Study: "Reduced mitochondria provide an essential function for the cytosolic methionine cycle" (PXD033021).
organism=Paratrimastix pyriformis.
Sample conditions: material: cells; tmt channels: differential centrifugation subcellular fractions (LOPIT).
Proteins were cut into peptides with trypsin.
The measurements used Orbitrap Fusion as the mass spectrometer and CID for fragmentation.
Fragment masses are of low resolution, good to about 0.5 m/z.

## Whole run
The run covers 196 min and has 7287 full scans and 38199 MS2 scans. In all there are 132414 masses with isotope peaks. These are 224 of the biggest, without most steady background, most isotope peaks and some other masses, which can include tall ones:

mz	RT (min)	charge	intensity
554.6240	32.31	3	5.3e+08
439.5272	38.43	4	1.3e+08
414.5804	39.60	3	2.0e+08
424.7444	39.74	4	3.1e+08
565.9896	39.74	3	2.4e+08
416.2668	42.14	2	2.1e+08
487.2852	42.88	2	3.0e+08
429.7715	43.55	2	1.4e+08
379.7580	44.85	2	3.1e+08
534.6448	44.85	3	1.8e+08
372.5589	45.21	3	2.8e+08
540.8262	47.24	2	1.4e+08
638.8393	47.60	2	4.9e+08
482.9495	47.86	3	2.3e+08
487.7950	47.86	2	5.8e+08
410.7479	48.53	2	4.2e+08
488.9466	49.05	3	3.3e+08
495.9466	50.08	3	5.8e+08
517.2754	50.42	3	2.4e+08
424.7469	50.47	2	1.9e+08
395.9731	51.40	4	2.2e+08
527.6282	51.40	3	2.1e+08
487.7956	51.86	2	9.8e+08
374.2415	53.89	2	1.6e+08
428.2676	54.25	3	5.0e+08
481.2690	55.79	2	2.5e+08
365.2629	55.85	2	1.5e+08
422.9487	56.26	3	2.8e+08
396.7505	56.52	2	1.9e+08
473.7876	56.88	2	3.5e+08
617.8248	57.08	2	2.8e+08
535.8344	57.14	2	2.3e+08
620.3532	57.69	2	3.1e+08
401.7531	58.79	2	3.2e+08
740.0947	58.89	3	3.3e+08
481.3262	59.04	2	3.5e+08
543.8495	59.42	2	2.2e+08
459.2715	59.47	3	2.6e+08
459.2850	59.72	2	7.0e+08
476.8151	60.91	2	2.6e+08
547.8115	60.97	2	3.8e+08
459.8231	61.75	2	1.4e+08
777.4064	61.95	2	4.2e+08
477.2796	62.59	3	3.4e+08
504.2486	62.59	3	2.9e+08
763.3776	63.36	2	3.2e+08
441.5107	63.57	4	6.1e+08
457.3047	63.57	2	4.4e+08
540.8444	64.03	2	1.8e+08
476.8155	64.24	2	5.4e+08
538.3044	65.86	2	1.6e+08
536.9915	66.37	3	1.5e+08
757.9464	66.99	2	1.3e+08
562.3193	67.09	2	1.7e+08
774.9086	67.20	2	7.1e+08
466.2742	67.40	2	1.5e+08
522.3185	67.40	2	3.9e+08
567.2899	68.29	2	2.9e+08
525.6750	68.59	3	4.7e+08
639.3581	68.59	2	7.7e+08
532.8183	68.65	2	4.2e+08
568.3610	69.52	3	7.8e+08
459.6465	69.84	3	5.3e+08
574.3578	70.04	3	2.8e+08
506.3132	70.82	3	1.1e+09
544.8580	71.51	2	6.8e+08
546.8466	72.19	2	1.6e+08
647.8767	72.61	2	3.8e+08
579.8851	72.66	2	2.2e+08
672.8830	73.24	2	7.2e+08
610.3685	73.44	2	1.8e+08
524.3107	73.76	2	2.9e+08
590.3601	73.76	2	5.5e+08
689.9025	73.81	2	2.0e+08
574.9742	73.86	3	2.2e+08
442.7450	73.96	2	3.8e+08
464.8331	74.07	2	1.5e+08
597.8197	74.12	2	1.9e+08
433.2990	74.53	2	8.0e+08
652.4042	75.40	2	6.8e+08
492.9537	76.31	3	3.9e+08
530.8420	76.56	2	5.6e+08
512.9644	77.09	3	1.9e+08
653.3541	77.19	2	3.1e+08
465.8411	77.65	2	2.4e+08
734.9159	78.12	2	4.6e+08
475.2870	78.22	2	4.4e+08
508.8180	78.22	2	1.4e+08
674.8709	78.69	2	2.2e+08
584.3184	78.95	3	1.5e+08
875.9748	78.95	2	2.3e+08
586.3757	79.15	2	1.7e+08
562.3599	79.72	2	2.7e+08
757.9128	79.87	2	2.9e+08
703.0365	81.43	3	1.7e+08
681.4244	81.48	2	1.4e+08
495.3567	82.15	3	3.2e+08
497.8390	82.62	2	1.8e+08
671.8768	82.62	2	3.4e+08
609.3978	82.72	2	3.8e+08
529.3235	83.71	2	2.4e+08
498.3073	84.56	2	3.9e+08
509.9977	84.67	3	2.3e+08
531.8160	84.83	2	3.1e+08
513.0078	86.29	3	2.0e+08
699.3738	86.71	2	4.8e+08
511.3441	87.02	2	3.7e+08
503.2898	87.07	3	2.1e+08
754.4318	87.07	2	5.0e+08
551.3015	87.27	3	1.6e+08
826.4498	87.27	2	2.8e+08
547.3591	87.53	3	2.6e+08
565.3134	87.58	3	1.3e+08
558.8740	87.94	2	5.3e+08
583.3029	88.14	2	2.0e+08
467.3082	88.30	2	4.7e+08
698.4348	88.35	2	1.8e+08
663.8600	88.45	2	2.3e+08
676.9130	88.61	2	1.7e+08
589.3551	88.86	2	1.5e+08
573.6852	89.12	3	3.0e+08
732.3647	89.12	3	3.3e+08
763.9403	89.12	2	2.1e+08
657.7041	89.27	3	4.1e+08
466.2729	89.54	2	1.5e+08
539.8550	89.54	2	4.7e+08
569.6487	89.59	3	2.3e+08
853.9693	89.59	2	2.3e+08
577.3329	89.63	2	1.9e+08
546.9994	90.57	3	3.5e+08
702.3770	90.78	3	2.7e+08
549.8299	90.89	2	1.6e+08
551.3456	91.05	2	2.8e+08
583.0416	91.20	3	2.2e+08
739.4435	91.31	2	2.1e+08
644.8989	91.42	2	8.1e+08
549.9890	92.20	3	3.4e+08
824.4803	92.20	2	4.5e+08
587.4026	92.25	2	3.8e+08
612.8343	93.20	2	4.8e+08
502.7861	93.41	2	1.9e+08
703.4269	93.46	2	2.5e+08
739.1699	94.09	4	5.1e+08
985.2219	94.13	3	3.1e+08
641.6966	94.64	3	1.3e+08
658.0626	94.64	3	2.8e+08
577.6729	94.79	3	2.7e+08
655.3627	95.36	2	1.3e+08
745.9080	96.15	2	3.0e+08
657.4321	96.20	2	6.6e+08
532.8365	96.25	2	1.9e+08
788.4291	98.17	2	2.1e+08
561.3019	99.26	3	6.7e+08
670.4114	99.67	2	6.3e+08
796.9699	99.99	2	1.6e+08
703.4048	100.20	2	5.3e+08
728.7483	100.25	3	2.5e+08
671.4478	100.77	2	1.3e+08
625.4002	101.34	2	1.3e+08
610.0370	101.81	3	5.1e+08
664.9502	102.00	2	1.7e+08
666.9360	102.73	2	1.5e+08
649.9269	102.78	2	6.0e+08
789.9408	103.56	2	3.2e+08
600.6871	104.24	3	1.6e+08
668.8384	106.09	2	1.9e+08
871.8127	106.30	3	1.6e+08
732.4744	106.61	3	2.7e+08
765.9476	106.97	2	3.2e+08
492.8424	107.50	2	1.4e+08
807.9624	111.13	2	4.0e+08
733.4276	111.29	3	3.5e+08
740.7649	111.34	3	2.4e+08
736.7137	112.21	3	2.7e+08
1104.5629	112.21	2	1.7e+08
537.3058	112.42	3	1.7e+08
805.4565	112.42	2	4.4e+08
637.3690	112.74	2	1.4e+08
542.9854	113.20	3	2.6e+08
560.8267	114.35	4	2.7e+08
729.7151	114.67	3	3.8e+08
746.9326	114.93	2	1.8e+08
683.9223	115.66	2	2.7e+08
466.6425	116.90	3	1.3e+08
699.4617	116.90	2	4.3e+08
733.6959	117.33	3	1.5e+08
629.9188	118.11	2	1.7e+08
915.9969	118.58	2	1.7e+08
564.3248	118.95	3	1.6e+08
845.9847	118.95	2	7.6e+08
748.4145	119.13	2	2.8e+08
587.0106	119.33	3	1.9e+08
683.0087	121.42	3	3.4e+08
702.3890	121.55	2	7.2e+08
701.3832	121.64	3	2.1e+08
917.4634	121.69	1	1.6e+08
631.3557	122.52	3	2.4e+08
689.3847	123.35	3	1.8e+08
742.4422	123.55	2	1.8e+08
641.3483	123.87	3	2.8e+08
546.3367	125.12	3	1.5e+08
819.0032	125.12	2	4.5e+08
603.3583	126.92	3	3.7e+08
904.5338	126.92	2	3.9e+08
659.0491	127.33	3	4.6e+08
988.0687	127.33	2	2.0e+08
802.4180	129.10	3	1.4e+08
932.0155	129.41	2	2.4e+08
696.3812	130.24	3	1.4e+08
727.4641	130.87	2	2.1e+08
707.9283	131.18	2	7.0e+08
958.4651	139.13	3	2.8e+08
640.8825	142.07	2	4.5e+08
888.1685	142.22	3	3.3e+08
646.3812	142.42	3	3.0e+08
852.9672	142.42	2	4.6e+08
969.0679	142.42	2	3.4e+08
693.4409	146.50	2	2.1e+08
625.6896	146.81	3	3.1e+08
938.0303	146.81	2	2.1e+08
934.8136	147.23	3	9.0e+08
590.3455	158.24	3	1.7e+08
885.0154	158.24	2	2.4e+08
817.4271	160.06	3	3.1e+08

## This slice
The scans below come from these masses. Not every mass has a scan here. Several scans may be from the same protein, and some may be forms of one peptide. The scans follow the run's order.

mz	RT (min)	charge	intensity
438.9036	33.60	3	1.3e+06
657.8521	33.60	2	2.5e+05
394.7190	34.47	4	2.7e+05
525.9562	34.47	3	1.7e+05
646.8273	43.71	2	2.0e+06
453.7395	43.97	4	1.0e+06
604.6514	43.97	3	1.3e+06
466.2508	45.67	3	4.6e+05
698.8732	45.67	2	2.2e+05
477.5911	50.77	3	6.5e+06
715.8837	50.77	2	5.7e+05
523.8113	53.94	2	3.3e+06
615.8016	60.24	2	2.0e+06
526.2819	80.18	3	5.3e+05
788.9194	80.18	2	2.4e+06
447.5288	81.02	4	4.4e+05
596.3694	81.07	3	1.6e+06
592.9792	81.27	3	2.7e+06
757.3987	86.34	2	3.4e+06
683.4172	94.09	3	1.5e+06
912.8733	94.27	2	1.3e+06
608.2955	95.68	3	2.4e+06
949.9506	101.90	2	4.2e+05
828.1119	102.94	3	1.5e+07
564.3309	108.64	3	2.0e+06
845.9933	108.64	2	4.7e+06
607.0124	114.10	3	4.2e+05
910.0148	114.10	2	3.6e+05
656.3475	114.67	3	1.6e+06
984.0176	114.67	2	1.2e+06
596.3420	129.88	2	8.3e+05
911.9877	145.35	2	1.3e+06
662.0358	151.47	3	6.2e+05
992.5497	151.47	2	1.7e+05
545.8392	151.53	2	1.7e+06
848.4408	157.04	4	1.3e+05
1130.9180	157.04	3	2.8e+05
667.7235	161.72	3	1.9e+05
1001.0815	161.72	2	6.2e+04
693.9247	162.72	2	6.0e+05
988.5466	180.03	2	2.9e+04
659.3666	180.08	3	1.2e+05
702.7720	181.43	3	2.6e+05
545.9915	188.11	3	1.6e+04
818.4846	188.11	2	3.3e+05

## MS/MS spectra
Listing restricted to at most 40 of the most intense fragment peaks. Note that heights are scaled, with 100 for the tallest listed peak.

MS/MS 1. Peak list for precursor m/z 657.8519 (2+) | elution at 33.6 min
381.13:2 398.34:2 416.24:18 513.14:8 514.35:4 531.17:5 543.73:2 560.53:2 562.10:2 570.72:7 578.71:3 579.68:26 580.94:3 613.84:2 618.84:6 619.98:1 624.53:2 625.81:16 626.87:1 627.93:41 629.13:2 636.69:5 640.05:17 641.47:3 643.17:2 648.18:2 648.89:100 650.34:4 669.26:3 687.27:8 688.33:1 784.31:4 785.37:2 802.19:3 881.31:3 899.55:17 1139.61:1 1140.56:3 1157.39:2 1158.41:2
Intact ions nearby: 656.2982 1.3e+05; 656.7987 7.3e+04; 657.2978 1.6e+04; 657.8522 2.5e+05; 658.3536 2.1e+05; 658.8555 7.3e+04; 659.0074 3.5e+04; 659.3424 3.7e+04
Interpreted peaks:
416.24 y_3
531.17 y_4
687.27 y_5
802.19 y_6
513.14 b_3
627.93 b_4
899.55 b_6
1140.56 b_8
669.26 y_5-H2O
881.31 b_6-H2O
648.89 p-H2O²⁺
688.33 y_5 13C
Suggested sequence: [TMT6plex]-GPEDRDQLR
Est. probability: 0.99

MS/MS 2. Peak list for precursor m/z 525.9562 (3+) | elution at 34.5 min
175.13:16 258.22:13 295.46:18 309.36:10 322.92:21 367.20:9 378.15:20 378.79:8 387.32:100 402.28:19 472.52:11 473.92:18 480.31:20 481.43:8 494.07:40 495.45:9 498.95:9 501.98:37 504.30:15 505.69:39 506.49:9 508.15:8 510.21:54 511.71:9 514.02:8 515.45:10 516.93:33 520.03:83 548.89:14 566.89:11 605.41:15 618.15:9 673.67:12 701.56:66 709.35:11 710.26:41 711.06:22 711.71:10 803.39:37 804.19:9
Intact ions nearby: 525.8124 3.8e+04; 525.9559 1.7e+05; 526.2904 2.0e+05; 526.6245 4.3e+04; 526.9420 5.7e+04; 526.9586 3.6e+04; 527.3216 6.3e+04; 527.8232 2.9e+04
Interpreted peaks:
175.13 y_1
515.45 y_4
258.22 y_4²⁺
322.92 y_5²⁺
387.32 y_6²⁺
548.89 y_9²⁺
605.41 y_10²⁺
367.20 b_1
309.36 b_3²⁺
803.39 b_5
402.28 b_5²⁺
566.89 b_8²⁺
701.56 b_10²⁺
480.31 b_2 or y_8²⁺
520.03 p-H2O³⁺
804.19 b_5 13C
Suggested sequence: [TMT6plex]-HLHADEEALRR
Est. probability: 0.99

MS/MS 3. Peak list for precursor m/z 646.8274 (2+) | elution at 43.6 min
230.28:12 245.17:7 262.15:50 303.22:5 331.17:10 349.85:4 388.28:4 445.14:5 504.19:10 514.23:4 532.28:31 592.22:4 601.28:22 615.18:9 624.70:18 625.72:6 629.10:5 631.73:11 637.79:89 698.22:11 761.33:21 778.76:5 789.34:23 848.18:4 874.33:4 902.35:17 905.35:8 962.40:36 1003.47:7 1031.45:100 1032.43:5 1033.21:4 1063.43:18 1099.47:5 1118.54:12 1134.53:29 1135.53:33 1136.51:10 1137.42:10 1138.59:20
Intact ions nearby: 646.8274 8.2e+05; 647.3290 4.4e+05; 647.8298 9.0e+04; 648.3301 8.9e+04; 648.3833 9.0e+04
Interpreted peaks:
262.15 y_2
504.19 y_4
761.33 y_6
905.35 y_8
962.40 y_9
331.17 b_1
388.28 b_2
445.14 b_3
532.28 b_4
789.34 b_6
902.35 b_7
1031.45 b_8
1118.54 b_9
245.17 y_2-NH3
514.23 b_4-H2O
303.22 a_1
601.28 a_5
1003.47 a_8
637.79 p-H2O²⁺
1032.43 b_8 13C
Suggested sequence: [TMT6plex]-TGGSPC[Carbamidomethyl]LESR
Est. probability: 0.99

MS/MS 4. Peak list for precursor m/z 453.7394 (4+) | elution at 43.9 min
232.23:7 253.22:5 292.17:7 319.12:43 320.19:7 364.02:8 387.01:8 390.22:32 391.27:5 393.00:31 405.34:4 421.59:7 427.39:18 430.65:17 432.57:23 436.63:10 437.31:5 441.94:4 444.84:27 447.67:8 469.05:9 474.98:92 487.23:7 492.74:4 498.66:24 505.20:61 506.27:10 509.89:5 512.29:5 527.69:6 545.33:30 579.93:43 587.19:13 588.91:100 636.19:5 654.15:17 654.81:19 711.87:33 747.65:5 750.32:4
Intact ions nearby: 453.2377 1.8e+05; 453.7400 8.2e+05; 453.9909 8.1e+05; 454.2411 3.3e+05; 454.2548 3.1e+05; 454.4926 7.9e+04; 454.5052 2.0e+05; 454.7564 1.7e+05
Interpreted peaks:
232.23 y_2
319.12 y_3
390.22 y_4
505.20 y_5
253.22 y_5²⁺
636.19 y_6
509.89 b_7²⁺
545.33 b_8²⁺
588.91 b_9²⁺
393.00 b_9³⁺
654.81 b_10²⁺
436.63 b_10³⁺
711.87 b_11²⁺
474.98 b_11³⁺
747.65 b_12²⁺
498.66 b_12³⁺
579.93 b_9-H2O²⁺
391.27 y_4 13C
506.27 y_5 13C
Suggested sequence: [TMT6plex]-IGHERPVASMDASGR
Est. probability: 0.99

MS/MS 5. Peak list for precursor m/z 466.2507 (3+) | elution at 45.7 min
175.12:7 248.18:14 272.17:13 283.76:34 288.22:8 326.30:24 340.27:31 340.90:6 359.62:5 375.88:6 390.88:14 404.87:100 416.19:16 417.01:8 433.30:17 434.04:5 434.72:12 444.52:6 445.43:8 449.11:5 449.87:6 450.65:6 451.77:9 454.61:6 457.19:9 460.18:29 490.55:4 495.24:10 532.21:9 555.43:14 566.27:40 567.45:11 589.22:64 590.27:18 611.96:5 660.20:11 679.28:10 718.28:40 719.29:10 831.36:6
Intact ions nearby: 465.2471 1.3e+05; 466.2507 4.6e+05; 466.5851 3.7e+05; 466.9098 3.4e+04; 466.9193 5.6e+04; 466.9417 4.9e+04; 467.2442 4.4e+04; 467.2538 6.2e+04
Interpreted peaks:
175.12 y_1
288.22 y_2
532.21 y_4
589.22 y_5
718.28 y_6
359.62 y_6²⁺
831.36 y_7
416.19 y_7²⁺
451.77 y_8²⁺
495.24 b_3
248.18 b_3²⁺
566.27 b_4
283.76 b_4²⁺
679.28 b_5
340.27 b_5²⁺
404.87 b_6²⁺
433.30 b_7²⁺
490.55 b_8²⁺
555.43 b_9²⁺
611.96 b_10²⁺
460.18 p-H2O³⁺
567.45 b_4 13C
590.27 y_5 13C
719.29 y_6 13C
Suggested sequence: [TMT6plex]-HGAALEGDELR
Est. probability: 0.99

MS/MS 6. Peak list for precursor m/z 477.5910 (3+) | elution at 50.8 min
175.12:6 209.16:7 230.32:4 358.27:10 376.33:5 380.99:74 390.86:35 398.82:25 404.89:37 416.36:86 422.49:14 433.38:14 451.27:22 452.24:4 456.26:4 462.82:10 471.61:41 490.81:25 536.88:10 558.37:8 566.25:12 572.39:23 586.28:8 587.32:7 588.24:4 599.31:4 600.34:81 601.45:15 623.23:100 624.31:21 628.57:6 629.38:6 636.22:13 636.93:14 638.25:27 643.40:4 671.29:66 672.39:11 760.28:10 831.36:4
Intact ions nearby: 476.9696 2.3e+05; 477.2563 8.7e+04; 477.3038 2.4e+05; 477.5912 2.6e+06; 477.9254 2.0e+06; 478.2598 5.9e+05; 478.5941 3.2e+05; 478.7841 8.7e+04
Interpreted peaks:
175.12 y_1
451.27 y_3
566.25 y_4
623.23 y_5
760.28 y_6
380.99 y_6²⁺
831.36 y_7
416.36 y_7²⁺
358.27 b_1
600.34 b_3
671.29 b_4
404.89 b_5²⁺
433.38 b_6²⁺
490.81 b_7²⁺
643.40 a_4
572.39 b_8²⁺ or a_3
471.61 p-H2O³⁺
452.24 y_3 13C
601.45 b_3 13C
624.31 y_5 13C
672.39 b_4 13C
Suggested sequence: [TMT6plex]-QIEAHGDYIR
Est. probability: 0.99

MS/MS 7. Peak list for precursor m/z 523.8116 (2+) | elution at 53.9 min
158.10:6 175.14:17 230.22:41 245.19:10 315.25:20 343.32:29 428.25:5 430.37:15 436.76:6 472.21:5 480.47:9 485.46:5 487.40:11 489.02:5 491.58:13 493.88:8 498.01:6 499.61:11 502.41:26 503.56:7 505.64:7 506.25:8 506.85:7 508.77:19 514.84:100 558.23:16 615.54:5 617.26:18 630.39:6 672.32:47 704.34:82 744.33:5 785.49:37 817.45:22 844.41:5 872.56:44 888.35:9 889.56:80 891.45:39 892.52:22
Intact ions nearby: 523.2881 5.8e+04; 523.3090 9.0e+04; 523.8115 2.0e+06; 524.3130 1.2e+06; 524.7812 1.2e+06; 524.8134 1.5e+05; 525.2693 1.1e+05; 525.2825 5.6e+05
Interpreted peaks:
175.14 y_1
617.26 y_6
704.34 y_7
343.32 b_1
430.37 b_2
487.40 b_3
872.56 b_7
158.10 y_1-NH3
315.25 a_1
514.84 p-H2O²⁺
Suggested sequence: [TMT6plex]-LSGSGLQR
Est. probability: 0.75

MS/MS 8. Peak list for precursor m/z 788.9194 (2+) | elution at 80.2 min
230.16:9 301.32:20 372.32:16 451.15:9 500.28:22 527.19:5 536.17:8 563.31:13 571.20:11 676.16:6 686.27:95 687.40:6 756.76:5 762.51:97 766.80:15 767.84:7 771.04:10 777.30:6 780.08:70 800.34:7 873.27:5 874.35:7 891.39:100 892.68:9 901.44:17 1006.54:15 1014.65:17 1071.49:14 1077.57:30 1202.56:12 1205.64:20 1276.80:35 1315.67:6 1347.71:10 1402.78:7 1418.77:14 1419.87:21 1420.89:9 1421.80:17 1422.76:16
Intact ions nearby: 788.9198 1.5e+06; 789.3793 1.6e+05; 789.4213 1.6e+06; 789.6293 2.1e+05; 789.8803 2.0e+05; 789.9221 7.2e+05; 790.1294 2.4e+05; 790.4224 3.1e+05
Interpreted peaks:
563.31 y_5
676.16 y_6
777.30 y_7
891.39 y_8
1006.54 y_9
1077.57 y_10
1205.64 y_11
1276.80 y_12
301.32 b_1
372.32 b_2
500.28 b_3
571.20 b_4
686.27 b_5
800.34 b_6
901.44 b_7
1014.65 b_8
1071.49 b_9
1202.56 b_10
1315.67 b_11
1402.78 b_12
874.35 y_8-NH3
780.08 p-H2O²⁺
687.40 b_5 13C
Suggested sequence: [TMT6plex]-AAQADNTIGMLSR
Est. probability: 0.99

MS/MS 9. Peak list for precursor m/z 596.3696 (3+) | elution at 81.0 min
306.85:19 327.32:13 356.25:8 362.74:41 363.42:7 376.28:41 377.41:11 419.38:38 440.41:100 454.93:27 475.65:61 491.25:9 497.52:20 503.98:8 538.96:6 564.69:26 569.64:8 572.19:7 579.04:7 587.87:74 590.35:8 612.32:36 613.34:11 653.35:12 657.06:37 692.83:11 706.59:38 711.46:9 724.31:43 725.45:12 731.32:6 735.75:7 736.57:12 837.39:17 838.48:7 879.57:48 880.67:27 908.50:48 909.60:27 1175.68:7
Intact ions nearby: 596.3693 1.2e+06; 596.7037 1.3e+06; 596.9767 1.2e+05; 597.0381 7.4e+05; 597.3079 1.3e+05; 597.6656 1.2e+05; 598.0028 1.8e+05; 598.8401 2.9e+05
Interpreted peaks:
376.28 y_1
612.32 y_3
306.85 y_3²⁺
711.46 y_4
356.25 y_4²⁺
879.57 y_6
440.41 y_6²⁺
475.65 y_7²⁺
735.75 y_13²⁺
491.25 y_13³⁺
653.35 b_5
327.32 b_5²⁺
724.31 b_6
362.74 b_6²⁺
837.39 b_7
419.38 b_7²⁺
908.50 b_8
454.93 b_8²⁺
538.96 b_10²⁺
1175.68 b_11
657.06 b_12²⁺
706.59 b_13²⁺
590.35 p-H2O³⁺
377.41 y_1 13C
613.34 y_3 13C
725.45 b_6 13C
838.48 b_7 13C
880.67 y_6 13C
909.60 b_8 13C
Suggested sequence: [TMT6plex]-SPPAAALAPAVHVK[TMT6plex]
Est. probability: 0.99

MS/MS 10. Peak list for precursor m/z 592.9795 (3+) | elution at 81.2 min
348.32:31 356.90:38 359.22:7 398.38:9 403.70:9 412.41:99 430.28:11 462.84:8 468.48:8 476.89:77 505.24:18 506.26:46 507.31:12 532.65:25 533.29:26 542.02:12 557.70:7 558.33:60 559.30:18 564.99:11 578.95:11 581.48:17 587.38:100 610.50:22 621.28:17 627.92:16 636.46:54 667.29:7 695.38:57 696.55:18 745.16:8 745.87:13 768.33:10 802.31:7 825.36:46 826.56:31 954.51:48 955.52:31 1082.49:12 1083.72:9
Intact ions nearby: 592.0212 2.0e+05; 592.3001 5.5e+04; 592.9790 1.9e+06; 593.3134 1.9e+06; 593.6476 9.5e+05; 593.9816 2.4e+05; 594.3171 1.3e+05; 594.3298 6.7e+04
Interpreted peaks:
359.22 y_3
506.26 y_4
621.28 y_5
768.33 y_6
825.36 y_7
954.51 y_8
1082.49 y_9
542.02 y_9²⁺
610.50 y_10²⁺
430.28 b_2
558.33 b_3
695.38 b_4
348.32 b_4²⁺
412.41 b_5²⁺
476.89 b_6²⁺
505.24 b_7²⁺
578.95 b_8²⁺
636.46 b_9²⁺
745.16 b_11²⁺
802.31 b_12²⁺
667.29 a_4
507.31 y_4 13C
559.30 b_3 13C
696.55 b_4 13C
826.56 y_7 13C
955.52 y_8 13C
Suggested sequence: [TMT6plex]-TVQHQEGFDFALR
Est. probability: 0.99

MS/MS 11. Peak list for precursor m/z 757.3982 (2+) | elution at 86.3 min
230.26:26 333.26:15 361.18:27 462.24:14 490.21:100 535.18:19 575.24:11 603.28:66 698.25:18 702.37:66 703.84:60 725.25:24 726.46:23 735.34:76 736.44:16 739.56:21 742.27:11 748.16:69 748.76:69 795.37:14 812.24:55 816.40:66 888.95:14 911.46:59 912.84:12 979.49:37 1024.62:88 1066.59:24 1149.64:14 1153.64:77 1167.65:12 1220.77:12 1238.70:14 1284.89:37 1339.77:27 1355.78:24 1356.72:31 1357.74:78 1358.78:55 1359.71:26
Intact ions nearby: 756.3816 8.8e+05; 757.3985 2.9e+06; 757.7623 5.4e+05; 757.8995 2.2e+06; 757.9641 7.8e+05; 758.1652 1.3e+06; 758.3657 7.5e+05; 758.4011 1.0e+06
Interpreted peaks:
535.18 y_5
698.25 y_6
812.24 y_7
911.46 y_8
1024.62 y_9
1153.64 y_10
361.18 b_1
490.21 b_2
603.28 b_3
702.37 b_4
816.40 b_5
979.49 b_6
1066.59 b_7
1167.65 b_8
1238.70 b_9
1339.77 b_10
795.37 y_7-NH3
1149.64 b_8-H2O
333.26 a_1
462.24 a_2
575.24 a_3
748.76 p-H2O²⁺
Suggested sequence: [TMT6plex]-MELVNYSTATR
Est. probability: 0.99

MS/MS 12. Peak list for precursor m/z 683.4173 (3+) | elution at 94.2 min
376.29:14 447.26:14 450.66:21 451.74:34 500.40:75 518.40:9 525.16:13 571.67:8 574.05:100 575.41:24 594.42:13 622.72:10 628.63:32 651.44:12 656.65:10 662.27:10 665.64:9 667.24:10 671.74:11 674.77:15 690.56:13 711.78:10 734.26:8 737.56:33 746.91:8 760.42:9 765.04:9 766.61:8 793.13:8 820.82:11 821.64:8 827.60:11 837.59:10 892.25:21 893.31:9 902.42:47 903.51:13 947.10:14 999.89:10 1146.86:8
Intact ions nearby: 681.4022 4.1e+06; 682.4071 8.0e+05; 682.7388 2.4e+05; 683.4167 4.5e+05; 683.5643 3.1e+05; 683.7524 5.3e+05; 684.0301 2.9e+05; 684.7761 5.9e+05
Interpreted peaks:
376.29 y_1
447.26 y_2
518.40 y_3
575.41 y_4
690.56 y_5
902.42 y_7
451.74 y_7²⁺
525.16 y_8²⁺
999.89 b_5
1146.86 b_6
574.05 b_6²⁺
737.56 b_9²⁺
500.40 y_3-H2O or b_5²⁺
903.51 y_7 13C
Suggested sequence: [TMT6plex]-K[TMT6plex]TVLVFPDDGAAK[TMT6plex]
Est. probability: 0.99

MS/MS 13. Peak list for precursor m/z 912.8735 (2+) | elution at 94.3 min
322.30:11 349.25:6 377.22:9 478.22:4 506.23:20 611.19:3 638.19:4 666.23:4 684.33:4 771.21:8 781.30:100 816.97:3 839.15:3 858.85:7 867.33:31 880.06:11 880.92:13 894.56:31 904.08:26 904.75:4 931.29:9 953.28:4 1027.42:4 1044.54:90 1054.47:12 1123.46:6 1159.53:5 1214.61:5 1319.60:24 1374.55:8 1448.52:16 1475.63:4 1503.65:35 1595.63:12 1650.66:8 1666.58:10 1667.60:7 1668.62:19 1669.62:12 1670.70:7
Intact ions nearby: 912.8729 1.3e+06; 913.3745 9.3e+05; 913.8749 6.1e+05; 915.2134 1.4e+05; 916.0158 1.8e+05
Interpreted peaks:
322.30 y_2
611.19 y_4
771.21 y_5
931.29 y_6
1044.54 y_7
1159.53 y_8
1319.60 y_9
1448.52 y_10
377.22 b_1
506.23 b_2
666.23 b_3
781.30 b_4
894.56 b_5
1054.47 b_6
1214.61 b_7
1374.55 b_8
1503.65 b_9
1650.66 b_10
1027.42 y_7-NH3
349.25 a_1
478.22 a_2
638.19 a_3
1475.63 a_9
904.08 p-H2O²⁺
Suggested sequence: [TMT6plex]-FEC[Carbamidomethyl]DIC[Carbamidomethyl]C[Carbamidomethyl]C[Carbamidomethyl]EFR
Est. probability: 0.99

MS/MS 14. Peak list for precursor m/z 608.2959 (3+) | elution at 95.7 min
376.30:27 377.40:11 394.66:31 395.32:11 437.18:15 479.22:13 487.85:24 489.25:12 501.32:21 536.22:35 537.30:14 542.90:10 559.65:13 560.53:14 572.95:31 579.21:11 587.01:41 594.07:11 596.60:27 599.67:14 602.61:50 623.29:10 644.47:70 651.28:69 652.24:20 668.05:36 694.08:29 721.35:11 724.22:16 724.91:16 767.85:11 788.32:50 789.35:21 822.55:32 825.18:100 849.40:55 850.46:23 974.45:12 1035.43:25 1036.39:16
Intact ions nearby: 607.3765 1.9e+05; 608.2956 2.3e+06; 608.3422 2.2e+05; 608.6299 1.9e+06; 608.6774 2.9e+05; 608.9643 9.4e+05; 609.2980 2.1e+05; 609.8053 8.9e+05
Interpreted peaks:
437.18 y_3
536.22 y_4
651.28 y_5
788.32 y_6
394.66 y_6²⁺
974.45 y_7
487.85 y_7²⁺
724.22 y_12²⁺
721.35 b_5
849.40 b_6
1035.43 b_7
587.01 b_8²⁺
644.47 b_9²⁺
694.08 b_10²⁺
767.85 b_11²⁺
825.18 b_12²⁺
542.90 y_8-H2O²⁺
579.21 a_3
602.61 p-H2O³⁺
537.30 y_4 13C
652.24 y_5 13C
789.35 y_6 13C
850.46 b_6 13C
1036.39 b_7 13C
Suggested sequence: [TMT6plex]-FTEGGQWHDVFDR
Est. probability: 0.99

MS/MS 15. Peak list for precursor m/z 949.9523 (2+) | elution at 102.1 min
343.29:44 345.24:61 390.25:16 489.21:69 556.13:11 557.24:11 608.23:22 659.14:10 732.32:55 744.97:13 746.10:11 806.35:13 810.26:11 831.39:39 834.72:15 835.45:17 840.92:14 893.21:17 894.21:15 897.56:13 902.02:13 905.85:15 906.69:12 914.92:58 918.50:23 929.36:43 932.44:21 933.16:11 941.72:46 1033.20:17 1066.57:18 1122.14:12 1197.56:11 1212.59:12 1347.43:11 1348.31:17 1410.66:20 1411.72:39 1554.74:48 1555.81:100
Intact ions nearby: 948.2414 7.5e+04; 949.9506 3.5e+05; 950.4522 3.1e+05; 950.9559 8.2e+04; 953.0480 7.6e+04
Interpreted peaks:
489.21 y_4
893.21 y_8
1212.59 y_11
1554.74 y_14
345.24 b_1
556.13 b_3
1410.66 b_11
806.35 a_5
Suggested sequence: [TMT6plex]-DPNMFATASMDNSIR
Est. probability: 0.99

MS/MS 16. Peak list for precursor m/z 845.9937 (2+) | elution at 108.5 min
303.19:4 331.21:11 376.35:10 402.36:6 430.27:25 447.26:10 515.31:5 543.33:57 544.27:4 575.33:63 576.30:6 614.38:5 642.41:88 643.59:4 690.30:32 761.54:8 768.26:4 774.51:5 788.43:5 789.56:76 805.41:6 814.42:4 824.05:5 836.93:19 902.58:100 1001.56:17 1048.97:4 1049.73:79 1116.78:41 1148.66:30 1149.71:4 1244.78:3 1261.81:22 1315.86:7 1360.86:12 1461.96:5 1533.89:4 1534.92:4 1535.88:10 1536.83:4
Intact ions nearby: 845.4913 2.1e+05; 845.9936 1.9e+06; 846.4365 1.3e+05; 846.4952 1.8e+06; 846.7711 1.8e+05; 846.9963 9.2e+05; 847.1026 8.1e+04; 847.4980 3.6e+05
Against scan 12, this peptide measures about 357.26 Da lighter. The peaks in common include scan 12's y_1, y_2, y_4, y_5 and y_7. Shifted by that mass: that scan's b_5 to 642.41 (b_4 here), b_6 to 789.56 (b_5 here).
Interpreted peaks:
376.35 y_1
447.26 y_2
575.33 y_4
690.30 y_5
805.41 y_6
902.58 y_7
1049.73 y_8
1148.66 y_9
1261.81 y_10
1360.86 y_11
331.21 b_1
430.27 b_2
543.33 b_3
642.41 b_4
789.56 b_5
1001.56 b_7
1116.78 b_8
1315.86 b_11
788.43 y_6-NH3
303.19 a_1
402.36 a_2
515.31 a_3
614.38 a_4
761.54 a_5
836.93 p-H2O²⁺
544.27 b_3 13C
576.30 y_4 13C
643.59 b_4 13C
1149.71 y_9 13C
Suggested sequence: [TMT6plex]-TVLVFPDDGAAK[TMT6plex]
Est. probability: 0.99

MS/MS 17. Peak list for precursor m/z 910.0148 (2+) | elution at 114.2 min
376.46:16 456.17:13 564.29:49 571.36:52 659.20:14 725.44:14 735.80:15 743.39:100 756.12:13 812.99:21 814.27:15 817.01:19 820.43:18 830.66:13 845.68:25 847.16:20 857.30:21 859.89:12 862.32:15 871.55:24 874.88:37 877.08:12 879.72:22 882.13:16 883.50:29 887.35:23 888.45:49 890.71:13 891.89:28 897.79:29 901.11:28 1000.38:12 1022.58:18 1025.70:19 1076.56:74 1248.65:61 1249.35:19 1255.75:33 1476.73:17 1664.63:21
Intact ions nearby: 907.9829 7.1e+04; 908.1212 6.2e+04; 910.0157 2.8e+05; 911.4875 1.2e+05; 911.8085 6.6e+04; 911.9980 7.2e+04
Interpreted peaks:
564.29 y_3
1076.56 y_8
1248.65 y_10
1476.73 y_12
456.17 b_2
571.36 b_3
743.39 b_5
857.30 b_6
1255.75 b_10
725.44 b_5-H2O
901.11 p-H2O²⁺
Suggested sequence: [TMT6plex]-ILDGN[Deamidated]NIGLDTSK[TMT6plex]
Est. probability: 0.98

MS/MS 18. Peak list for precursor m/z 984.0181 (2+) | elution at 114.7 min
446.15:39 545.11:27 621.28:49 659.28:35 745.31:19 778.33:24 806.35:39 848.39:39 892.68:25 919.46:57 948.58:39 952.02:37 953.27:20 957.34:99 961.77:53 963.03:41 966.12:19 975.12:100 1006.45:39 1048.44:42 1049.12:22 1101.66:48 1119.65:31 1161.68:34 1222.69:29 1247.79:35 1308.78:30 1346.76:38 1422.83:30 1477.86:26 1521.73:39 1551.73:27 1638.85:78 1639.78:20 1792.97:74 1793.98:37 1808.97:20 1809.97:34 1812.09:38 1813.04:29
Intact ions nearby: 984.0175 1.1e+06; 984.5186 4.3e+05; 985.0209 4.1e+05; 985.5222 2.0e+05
Interpreted peaks:
848.39 y_7
961.77 y_8
1048.44 y_9
1161.68 y_10
1308.78 y_11
1422.83 y_12
1551.73 y_13
1638.85 y_14
545.11 b_3
659.28 b_4
806.35 b_5
919.46 b_6
1006.45 b_7
1119.65 b_8
1247.79 b_9
1477.86 b_11
1792.97 b_14
1101.66 b_8-H2O
778.33 a_5
975.12 p-H2O²⁺
1639.78 y_14 13C
1793.98 b_14 13C
Suggested sequence: [TMT6plex]-VSENFLSIQTEVTDR
Est. probability: 0.99

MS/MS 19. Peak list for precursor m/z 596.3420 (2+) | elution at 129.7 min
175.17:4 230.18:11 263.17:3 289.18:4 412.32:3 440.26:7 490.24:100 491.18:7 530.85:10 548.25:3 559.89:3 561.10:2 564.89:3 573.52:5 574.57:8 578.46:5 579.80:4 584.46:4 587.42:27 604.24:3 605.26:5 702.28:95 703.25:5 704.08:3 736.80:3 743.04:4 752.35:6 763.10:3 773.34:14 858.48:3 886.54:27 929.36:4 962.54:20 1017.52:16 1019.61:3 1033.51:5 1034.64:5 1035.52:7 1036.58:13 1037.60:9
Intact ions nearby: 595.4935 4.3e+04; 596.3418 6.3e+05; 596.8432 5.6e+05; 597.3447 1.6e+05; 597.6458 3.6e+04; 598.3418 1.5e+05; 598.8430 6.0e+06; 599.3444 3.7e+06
Interpreted peaks:
175.17 y_1
490.24 y_4
605.26 y_5
752.35 y_6
440.26 b_2
702.28 b_4
773.34 b_5
886.54 b_6
1017.52 b_7
289.18 y_2-NH3
412.32 a_2
858.48 a_6
491.18 y_4 13C
703.25 b_4 13C
Suggested sequence: [TMT6plex]-PLFDALMR
Est. probability: 0.99

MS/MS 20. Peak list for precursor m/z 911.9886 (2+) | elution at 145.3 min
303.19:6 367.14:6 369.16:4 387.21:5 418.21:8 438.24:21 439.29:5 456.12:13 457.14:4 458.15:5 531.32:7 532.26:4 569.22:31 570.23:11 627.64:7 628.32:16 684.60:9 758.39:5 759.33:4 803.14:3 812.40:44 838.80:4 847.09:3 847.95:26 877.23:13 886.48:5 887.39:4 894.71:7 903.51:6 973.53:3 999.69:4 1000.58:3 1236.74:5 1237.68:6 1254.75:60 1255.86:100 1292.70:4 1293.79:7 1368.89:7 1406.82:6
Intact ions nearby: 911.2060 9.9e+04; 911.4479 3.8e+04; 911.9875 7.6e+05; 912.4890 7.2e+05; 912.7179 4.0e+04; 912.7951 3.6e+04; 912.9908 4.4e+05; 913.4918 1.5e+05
Interpreted peaks:
303.19 y_2
418.21 y_3
531.32 y_4
758.39 y_6
886.48 y_7
999.69 y_8
1254.75 y_11
628.32 y_11²⁺
684.60 y_12²⁺
812.40 y_15²⁺
847.95 y_16²⁺
456.12 b_5
569.22 b_6
1292.70 b_13
1236.74 y_11-H2O
1237.68 y_11-NH3
367.14 b_4-H2O
438.24 b_5-H2O
439.29 b_5-H2O 13C
457.14 b_5 13C
570.23 b_6 13C
887.39 y_7 13C
Suggested sequence: [Acetyl]-SAPSALPGTLQNIIDQR
Est. probability: 0.99

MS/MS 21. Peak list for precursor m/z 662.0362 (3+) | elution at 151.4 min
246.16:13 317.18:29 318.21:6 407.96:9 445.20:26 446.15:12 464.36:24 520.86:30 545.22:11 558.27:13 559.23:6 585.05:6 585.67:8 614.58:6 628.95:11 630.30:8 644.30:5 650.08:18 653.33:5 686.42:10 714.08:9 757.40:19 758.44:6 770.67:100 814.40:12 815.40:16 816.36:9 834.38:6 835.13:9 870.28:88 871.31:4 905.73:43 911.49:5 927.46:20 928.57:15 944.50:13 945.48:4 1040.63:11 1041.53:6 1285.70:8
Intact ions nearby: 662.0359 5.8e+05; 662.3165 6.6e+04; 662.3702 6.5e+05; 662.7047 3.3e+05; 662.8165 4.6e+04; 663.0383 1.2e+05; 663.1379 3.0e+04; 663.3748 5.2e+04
Interpreted peaks:
246.16 y_2
317.18 y_3
445.20 y_4
558.27 y_5
686.42 y_6
815.40 y_7
944.50 y_8
614.58 y_11²⁺
545.22 b_3
757.40 b_5
814.40 b_6
927.46 b_7
1040.63 b_8
520.86 b_8²⁺
650.08 b_10²⁺
714.08 b_11²⁺
770.67 b_12²⁺
834.38 b_13²⁺
870.28 b_14²⁺
905.73 b_15²⁺
630.30 a_4
407.96 b_6²⁺ or y_7²⁺
464.36 b_7²⁺ or y_8-NH3²⁺
559.23 y_5 13C
758.44 b_5 13C
816.36 y_7 13C
928.57 b_7 13C
945.48 y_8 13C
1041.53 b_8 13C
Suggested sequence: [TMT6plex]-DEALVGLLEEQLQAAR
Est. probability: 0.99

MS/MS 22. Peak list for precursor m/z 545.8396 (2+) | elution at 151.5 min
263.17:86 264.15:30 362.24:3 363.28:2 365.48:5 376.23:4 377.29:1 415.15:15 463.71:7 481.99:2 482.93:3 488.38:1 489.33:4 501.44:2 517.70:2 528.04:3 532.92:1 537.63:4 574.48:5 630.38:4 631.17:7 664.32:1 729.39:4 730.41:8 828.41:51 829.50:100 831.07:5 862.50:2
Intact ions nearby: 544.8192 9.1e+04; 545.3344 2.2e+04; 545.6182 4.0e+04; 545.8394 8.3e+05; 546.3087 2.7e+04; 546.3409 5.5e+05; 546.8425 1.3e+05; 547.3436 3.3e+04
Interpreted peaks:
263.17 y_2
362.24 y_3
630.38 b_4
729.39 b_5
828.41 b_6
Suggested sequence: [TMT6plex]-SLTVVVPF
Est. probability: 0.55

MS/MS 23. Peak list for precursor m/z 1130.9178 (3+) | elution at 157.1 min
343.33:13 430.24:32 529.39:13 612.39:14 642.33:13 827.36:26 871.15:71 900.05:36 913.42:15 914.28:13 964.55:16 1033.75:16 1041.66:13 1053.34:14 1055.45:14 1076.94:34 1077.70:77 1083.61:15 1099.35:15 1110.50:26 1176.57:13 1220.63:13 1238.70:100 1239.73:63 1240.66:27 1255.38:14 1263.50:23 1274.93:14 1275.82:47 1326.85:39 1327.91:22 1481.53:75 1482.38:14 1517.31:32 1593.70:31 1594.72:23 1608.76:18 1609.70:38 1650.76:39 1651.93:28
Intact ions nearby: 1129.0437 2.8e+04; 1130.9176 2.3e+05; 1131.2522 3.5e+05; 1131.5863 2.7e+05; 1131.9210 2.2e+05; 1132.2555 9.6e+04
Interpreted peaks:
430.24 y_4
529.39 y_5
642.33 y_6
913.42 y_9
1041.66 y_10
1326.85 y_13
871.15 y_17²⁺
1076.94 y_21²⁺
343.33 b_1
612.39 b_4
827.36 b_7
1110.50 b_10
1238.70 b_11
1593.70 b_14
1650.76 b_15
1083.61 b_20²⁺
1274.93 b_24²⁺
1481.53 b_28²⁺
1608.76 b_31²⁺
1220.63 b_11-H2O
1327.91 y_13 13C
1594.72 b_14 13C
1651.93 b_15 13C
Suggested sequence: [TMT6plex]-LPGDGTGPEGQPEEGPPGYTALQAAELVAAIR
Est. probability: 0.90

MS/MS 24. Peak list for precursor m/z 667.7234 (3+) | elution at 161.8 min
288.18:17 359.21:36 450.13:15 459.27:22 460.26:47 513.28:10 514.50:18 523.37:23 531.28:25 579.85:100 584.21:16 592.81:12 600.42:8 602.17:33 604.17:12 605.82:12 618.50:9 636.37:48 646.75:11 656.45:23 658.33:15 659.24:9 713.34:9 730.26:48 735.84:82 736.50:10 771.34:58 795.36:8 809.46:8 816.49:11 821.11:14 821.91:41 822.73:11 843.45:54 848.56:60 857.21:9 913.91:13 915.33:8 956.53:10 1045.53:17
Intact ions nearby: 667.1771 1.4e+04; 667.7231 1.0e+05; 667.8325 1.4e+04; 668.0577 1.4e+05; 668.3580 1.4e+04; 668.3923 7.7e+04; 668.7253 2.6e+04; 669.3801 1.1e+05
Interpreted peaks:
288.18 y_2
359.21 y_3
460.26 y_4
531.28 y_5
602.17 y_6
730.26 y_7
843.45 y_8
956.53 y_9
816.49 b_6
1045.53 b_8
523.37 b_8²⁺
579.85 b_9²⁺
636.37 b_10²⁺
735.84 b_12²⁺
771.34 b_13²⁺
821.91 b_14²⁺
913.91 b_16²⁺
513.28 y_5-H2O
713.34 y_7-NH3
821.11 y_16-H2O²⁺
848.56 b_15-H2O²⁺
584.21 y_6-H2O or y_11-H2O²⁺
Suggested sequence: [TMT6plex]-LSDASLTQIIQAATALR
Est. probability: 0.99

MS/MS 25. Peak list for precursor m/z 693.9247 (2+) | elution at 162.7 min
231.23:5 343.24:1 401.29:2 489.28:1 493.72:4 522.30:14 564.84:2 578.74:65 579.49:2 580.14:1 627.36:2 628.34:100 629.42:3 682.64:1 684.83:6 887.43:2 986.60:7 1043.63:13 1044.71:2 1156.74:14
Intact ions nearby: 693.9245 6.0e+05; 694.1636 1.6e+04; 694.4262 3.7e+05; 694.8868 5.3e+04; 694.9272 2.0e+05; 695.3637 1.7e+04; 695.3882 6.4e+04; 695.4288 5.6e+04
Interpreted peaks:
231.23 y_2
401.29 y_4
343.24 b_1
887.43 b_6
986.60 b_7
1043.63 b_8
1156.74 b_9
684.83 p-H2O²⁺
Suggested sequence: [TMT6plex]-ITNTDLVGIVL
Est. probability: 0.99

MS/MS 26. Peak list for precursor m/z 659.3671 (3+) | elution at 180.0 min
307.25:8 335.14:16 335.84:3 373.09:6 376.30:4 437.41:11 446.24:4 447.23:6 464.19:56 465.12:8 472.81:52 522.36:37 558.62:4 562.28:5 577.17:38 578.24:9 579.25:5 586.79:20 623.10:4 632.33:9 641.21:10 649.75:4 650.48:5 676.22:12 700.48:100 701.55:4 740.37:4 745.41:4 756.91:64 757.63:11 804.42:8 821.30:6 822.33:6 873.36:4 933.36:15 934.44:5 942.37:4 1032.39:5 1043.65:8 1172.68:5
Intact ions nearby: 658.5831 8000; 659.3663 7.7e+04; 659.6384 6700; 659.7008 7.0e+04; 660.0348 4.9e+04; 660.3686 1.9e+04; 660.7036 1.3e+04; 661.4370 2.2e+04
Interpreted peaks:
335.14 y_2
464.19 y_3
577.17 y_4
676.22 y_5
804.42 y_6
933.36 y_7
1032.39 y_8
632.33 b_4
745.41 b_5
873.36 b_6
437.41 b_6²⁺
472.81 b_7²⁺
1043.65 b_8
522.36 b_8²⁺
1172.68 b_9
586.79 b_9²⁺
700.48 b_11²⁺
756.91 b_12²⁺
446.24 y_3-H2O
447.23 y_3-NH3
465.12 y_3 13C
578.24 y_4 13C
934.44 y_7 13C
Suggested sequence: [TMT6plex]-AAFILQAVEQVIEC[Carbamidomethyl]R
Est. probability: 0.99

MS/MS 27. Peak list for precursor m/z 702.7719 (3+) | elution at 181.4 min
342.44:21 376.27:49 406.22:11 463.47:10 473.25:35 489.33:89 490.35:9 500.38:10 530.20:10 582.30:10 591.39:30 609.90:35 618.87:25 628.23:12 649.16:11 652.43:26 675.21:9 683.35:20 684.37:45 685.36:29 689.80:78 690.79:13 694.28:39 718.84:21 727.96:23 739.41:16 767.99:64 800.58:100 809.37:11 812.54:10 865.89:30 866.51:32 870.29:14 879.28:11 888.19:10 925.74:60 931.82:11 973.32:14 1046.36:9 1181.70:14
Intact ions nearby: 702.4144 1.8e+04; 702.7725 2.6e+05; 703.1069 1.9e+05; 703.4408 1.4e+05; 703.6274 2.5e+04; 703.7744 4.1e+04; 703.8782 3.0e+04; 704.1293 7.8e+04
Interpreted peaks:
376.27 y_1
489.33 y_2
652.43 y_3
739.41 y_4
1181.70 y_8
591.39 y_8²⁺
683.35 y_10²⁺
812.54 b_6
925.74 b_7
463.47 b_7²⁺
618.87 b_10²⁺
684.37 b_11²⁺
727.96 b_12²⁺
809.37 b_13²⁺
866.51 b_14²⁺
582.30 y_8-H2O²⁺
609.90 b_10-H2O²⁺
800.58 b_13-H2O²⁺
490.35 y_2 13C
Suggested sequence: [TMT6plex]-VLLVSAIPTLMSYIK[TMT6plex]
Est. probability: 0.99

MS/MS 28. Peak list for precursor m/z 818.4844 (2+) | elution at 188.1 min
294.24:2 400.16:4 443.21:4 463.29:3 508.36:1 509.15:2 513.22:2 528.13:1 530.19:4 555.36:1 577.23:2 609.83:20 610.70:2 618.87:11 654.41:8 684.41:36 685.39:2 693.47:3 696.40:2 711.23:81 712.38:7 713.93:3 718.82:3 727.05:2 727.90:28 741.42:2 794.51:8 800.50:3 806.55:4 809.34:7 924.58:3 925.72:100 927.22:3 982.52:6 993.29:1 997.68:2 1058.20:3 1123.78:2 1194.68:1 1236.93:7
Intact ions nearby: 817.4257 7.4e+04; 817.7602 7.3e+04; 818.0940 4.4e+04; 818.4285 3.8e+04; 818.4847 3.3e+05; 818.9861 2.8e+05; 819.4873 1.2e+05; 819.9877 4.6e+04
Interpreted peaks:
400.16 y_3
513.22 y_4
711.23 y_6
982.52 y_9
654.41 b_4
925.72 b_7
1123.78 b_9
1236.93 b_10
693.47 y_6-H2O
806.55 y_7-H2O
794.51 b_6-H2O
712.38 y_6 13C
Suggested sequence: [TMT6plex]-VLLVSAIPTLMSY
Est. probability: 0.99

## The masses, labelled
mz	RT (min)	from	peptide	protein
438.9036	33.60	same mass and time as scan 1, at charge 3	[TMT6plex]-GPEDRDQLR	C3H1-type domain-containing protein (A0ABQ8UVP3)
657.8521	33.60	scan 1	[TMT6plex]-GPEDRDQLR	C3H1-type domain-containing protein (A0ABQ8UVP3)
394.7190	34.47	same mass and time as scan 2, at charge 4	[TMT6plex]-HLHADEEALRR	Ribosome biogenesis protein NSA2 (A0ABQ8UME6)
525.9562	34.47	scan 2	[TMT6plex]-HLHADEEALRR	Ribosome biogenesis protein NSA2 (A0ABQ8UME6)
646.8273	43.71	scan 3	[TMT6plex]-TGGSPC[Carbamidomethyl]LESR	Uncharacterized protein (A0ABQ8UL04)
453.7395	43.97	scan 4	[TMT6plex]-IGHERPVASMDASGR	Coatomer subunit beta' (A0ABQ9YMM1)
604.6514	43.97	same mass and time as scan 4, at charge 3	[TMT6plex]-IGHERPVASMDASGR	Coatomer subunit beta' (A0ABQ9YMM1)
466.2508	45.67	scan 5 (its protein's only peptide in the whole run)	[TMT6plex]-HGAALEGDELR	WD repeat-containing protein 91 (A0ABQ8UXC7) (rests on one peptide)
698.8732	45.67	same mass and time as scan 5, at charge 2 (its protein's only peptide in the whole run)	[TMT6plex]-HGAALEGDELR	WD repeat-containing protein 91 (A0ABQ8UXC7) (rests on one peptide)
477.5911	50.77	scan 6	[TMT6plex]-QIEAHGDYIR	Coatomer subunit beta' (A0ABQ9YMM1)
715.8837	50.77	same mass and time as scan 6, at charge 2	[TMT6plex]-QIEAHGDYIR	Coatomer subunit beta' (A0ABQ9YMM1)
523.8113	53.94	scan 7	[TMT6plex]-LSGSGLQR (uncertain)	F-box domain-containing protein (A0ABQ8UA37), if the peptide is right
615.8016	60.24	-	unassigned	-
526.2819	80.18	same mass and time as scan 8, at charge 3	[TMT6plex]-AAQADNTIGMLSR	G2/mitotic-specific cyclin-B (A0ABQ8UNB7)
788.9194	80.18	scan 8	[TMT6plex]-AAQADNTIGMLSR	G2/mitotic-specific cyclin-B (A0ABQ8UNB7)
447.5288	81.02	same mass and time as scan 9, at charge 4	[TMT6plex]-SPPAAALAPAVHVK[TMT6plex]	Uncharacterized protein (A0ABQ8UL04)
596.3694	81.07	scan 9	[TMT6plex]-SPPAAALAPAVHVK[TMT6plex]	Uncharacterized protein (A0ABQ8UL04)
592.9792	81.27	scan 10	[TMT6plex]-TVQHQEGFDFALR	C3H1-type domain-containing protein (A0ABQ8UVP3)
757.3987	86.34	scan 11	[TMT6plex]-MELVNYSTATR	RBR-type E3 ubiquitin transferase (A0ABQ8UBV6)
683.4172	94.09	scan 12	[TMT6plex]-K[TMT6plex]TVLVFPDDGAAK[TMT6plex]	Ribose-phosphate pyrophosphokinase 4 (A0ABQ8UP33)
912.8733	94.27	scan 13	[TMT6plex]-FEC[Carbamidomethyl]DIC[Carbamidomethyl]C[Carbamidomethyl]C[Carbamidomethyl]EFR	RBR-type E3 ubiquitin transferase (A0ABQ8UBV6)
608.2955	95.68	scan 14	[TMT6plex]-FTEGGQWHDVFDR	Ribose-phosphate pyrophosphokinase 4 (A0ABQ8UP33)
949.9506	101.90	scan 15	[TMT6plex]-DPNMFATASMDNSIR	Coatomer subunit beta' (A0ABQ9YMM1)
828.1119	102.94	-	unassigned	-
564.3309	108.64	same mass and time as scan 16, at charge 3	[TMT6plex]-TVLVFPDDGAAK[TMT6plex]	Ribose-phosphate pyrophosphokinase 4 (A0ABQ8UP33)
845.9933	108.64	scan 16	[TMT6plex]-TVLVFPDDGAAK[TMT6plex]	Ribose-phosphate pyrophosphokinase 4 (A0ABQ8UP33)
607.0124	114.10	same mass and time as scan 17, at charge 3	[TMT6plex]-ILDGN[Deamidated]NIGLDTSK[TMT6plex]	Ribose-phosphate pyrophosphokinase 4 (A0ABQ8UP33)
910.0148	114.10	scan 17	[TMT6plex]-ILDGN[Deamidated]NIGLDTSK[TMT6plex]	Ribose-phosphate pyrophosphokinase 4 (A0ABQ8UP33)
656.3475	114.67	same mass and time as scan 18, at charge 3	[TMT6plex]-VSENFLSIQTEVTDR	G2/mitotic-specific cyclin-B (A0ABQ8UNB7)
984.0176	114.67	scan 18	[TMT6plex]-VSENFLSIQTEVTDR	G2/mitotic-specific cyclin-B (A0ABQ8UNB7)
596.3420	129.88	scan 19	[TMT6plex]-PLFDALMR	Ribose-phosphate pyrophosphokinase 4 (A0ABQ8UP33)
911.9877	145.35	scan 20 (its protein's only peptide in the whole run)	[Acetyl]-SAPSALPGTLQNIIDQR	Get3/AsnA (A0ABQ8UBM9) (rests on one peptide)
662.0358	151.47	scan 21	[TMT6plex]-DEALVGLLEEQLQAAR	C3H1-type domain-containing protein (A0ABQ8UVP3)
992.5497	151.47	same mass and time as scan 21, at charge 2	[TMT6plex]-DEALVGLLEEQLQAAR	C3H1-type domain-containing protein (A0ABQ8UVP3)
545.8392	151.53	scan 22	[TMT6plex]-SLTVVVPF (uncertain)	Ribose-phosphate pyrophosphokinase 4 (A0ABQ8UP33), if the peptide is right
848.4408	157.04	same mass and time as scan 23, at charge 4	[TMT6plex]-LPGDGTGPEGQPEEGPPGYTALQAAELVAAIR	Ribosome biogenesis protein NSA2 (A0ABQ8UME6)
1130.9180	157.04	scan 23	[TMT6plex]-LPGDGTGPEGQPEEGPPGYTALQAAELVAAIR	Ribosome biogenesis protein NSA2 (A0ABQ8UME6)
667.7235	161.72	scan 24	[TMT6plex]-LSDASLTQIIQAATALR	F-box domain-containing protein (A0ABQ8UA37)
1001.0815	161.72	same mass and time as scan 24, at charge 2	[TMT6plex]-LSDASLTQIIQAATALR	F-box domain-containing protein (A0ABQ8UA37)
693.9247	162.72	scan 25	[TMT6plex]-ITNTDLVGIVL	Ribosome biogenesis protein NSA2 (A0ABQ8UME6)
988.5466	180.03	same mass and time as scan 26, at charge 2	[TMT6plex]-AAFILQAVEQVIEC[Carbamidomethyl]R	RBR-type E3 ubiquitin transferase (A0ABQ8UBV6)
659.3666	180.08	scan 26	[TMT6plex]-AAFILQAVEQVIEC[Carbamidomethyl]R	RBR-type E3 ubiquitin transferase (A0ABQ8UBV6)
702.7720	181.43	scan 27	[TMT6plex]-VLLVSAIPTLMSYIK[TMT6plex]	Ribose-phosphate pyrophosphokinase 4 (A0ABQ8UP33)
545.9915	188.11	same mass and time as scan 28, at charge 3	[TMT6plex]-VLLVSAIPTLMSY	Ribose-phosphate pyrophosphokinase 4 (A0ABQ8UP33)
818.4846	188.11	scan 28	[TMT6plex]-VLLVSAIPTLMSY	Ribose-phosphate pyrophosphokinase 4 (A0ABQ8UP33)

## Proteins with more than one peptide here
- Scans 1, 10 and 21: 3 peptides of C3H1-type domain-containing protein (PAPYR_428, A0ABQ8UVP3). These scans cover residues 89-97, 153-165 and 884-899 of its 3160 residues.
- Scans 2, 23 and 25: 3 peptides of Ribosome biogenesis protein NSA2 (PAPYR_5619, A0ABQ8UME6). These scans cover residues 841-851, 1205-1236 and 2231-2241 of its 2323 residues.
- Scans 3 and 9: 2 peptides of Uncharacterized protein (PAPYR_7042, A0ABQ8UL04). These scans cover residues 41-50 and 179-192 of its 254 residues.
- Scans 4, 6 and 15: 3 peptides of Coatomer subunit beta' (PAPYR_10407, A0ABQ9YMM1). These scans cover residues 46-55, 106-120 and 284-298 of its 837 residues.
- Scans 8 and 18: 2 peptides of G2/mitotic-specific cyclin-B (PAPYR_4043, A0ABQ8UNB7). These scans cover residues 194-208 and 320-332 of its 427 residues.
- Scans 11, 13 and 26: 3 peptides of RBR-type E3 ubiquitin transferase (PAPYR_10359, A0ABQ8UBV6). These scans cover residues 105-115, 375-389 and 439-449 of its 465 residues.
- Scans 12, 14, 16, 17, 19, 27 and 28: 7 peptides of Ribose-phosphate pyrophosphokinase 4 (PAPYR_3596, A0ABQ8UP33). These scans cover residues 42-49, 184-198, 203-215, 241-253 and 321-333 of its 380 residues. Scan 22 may belong here too.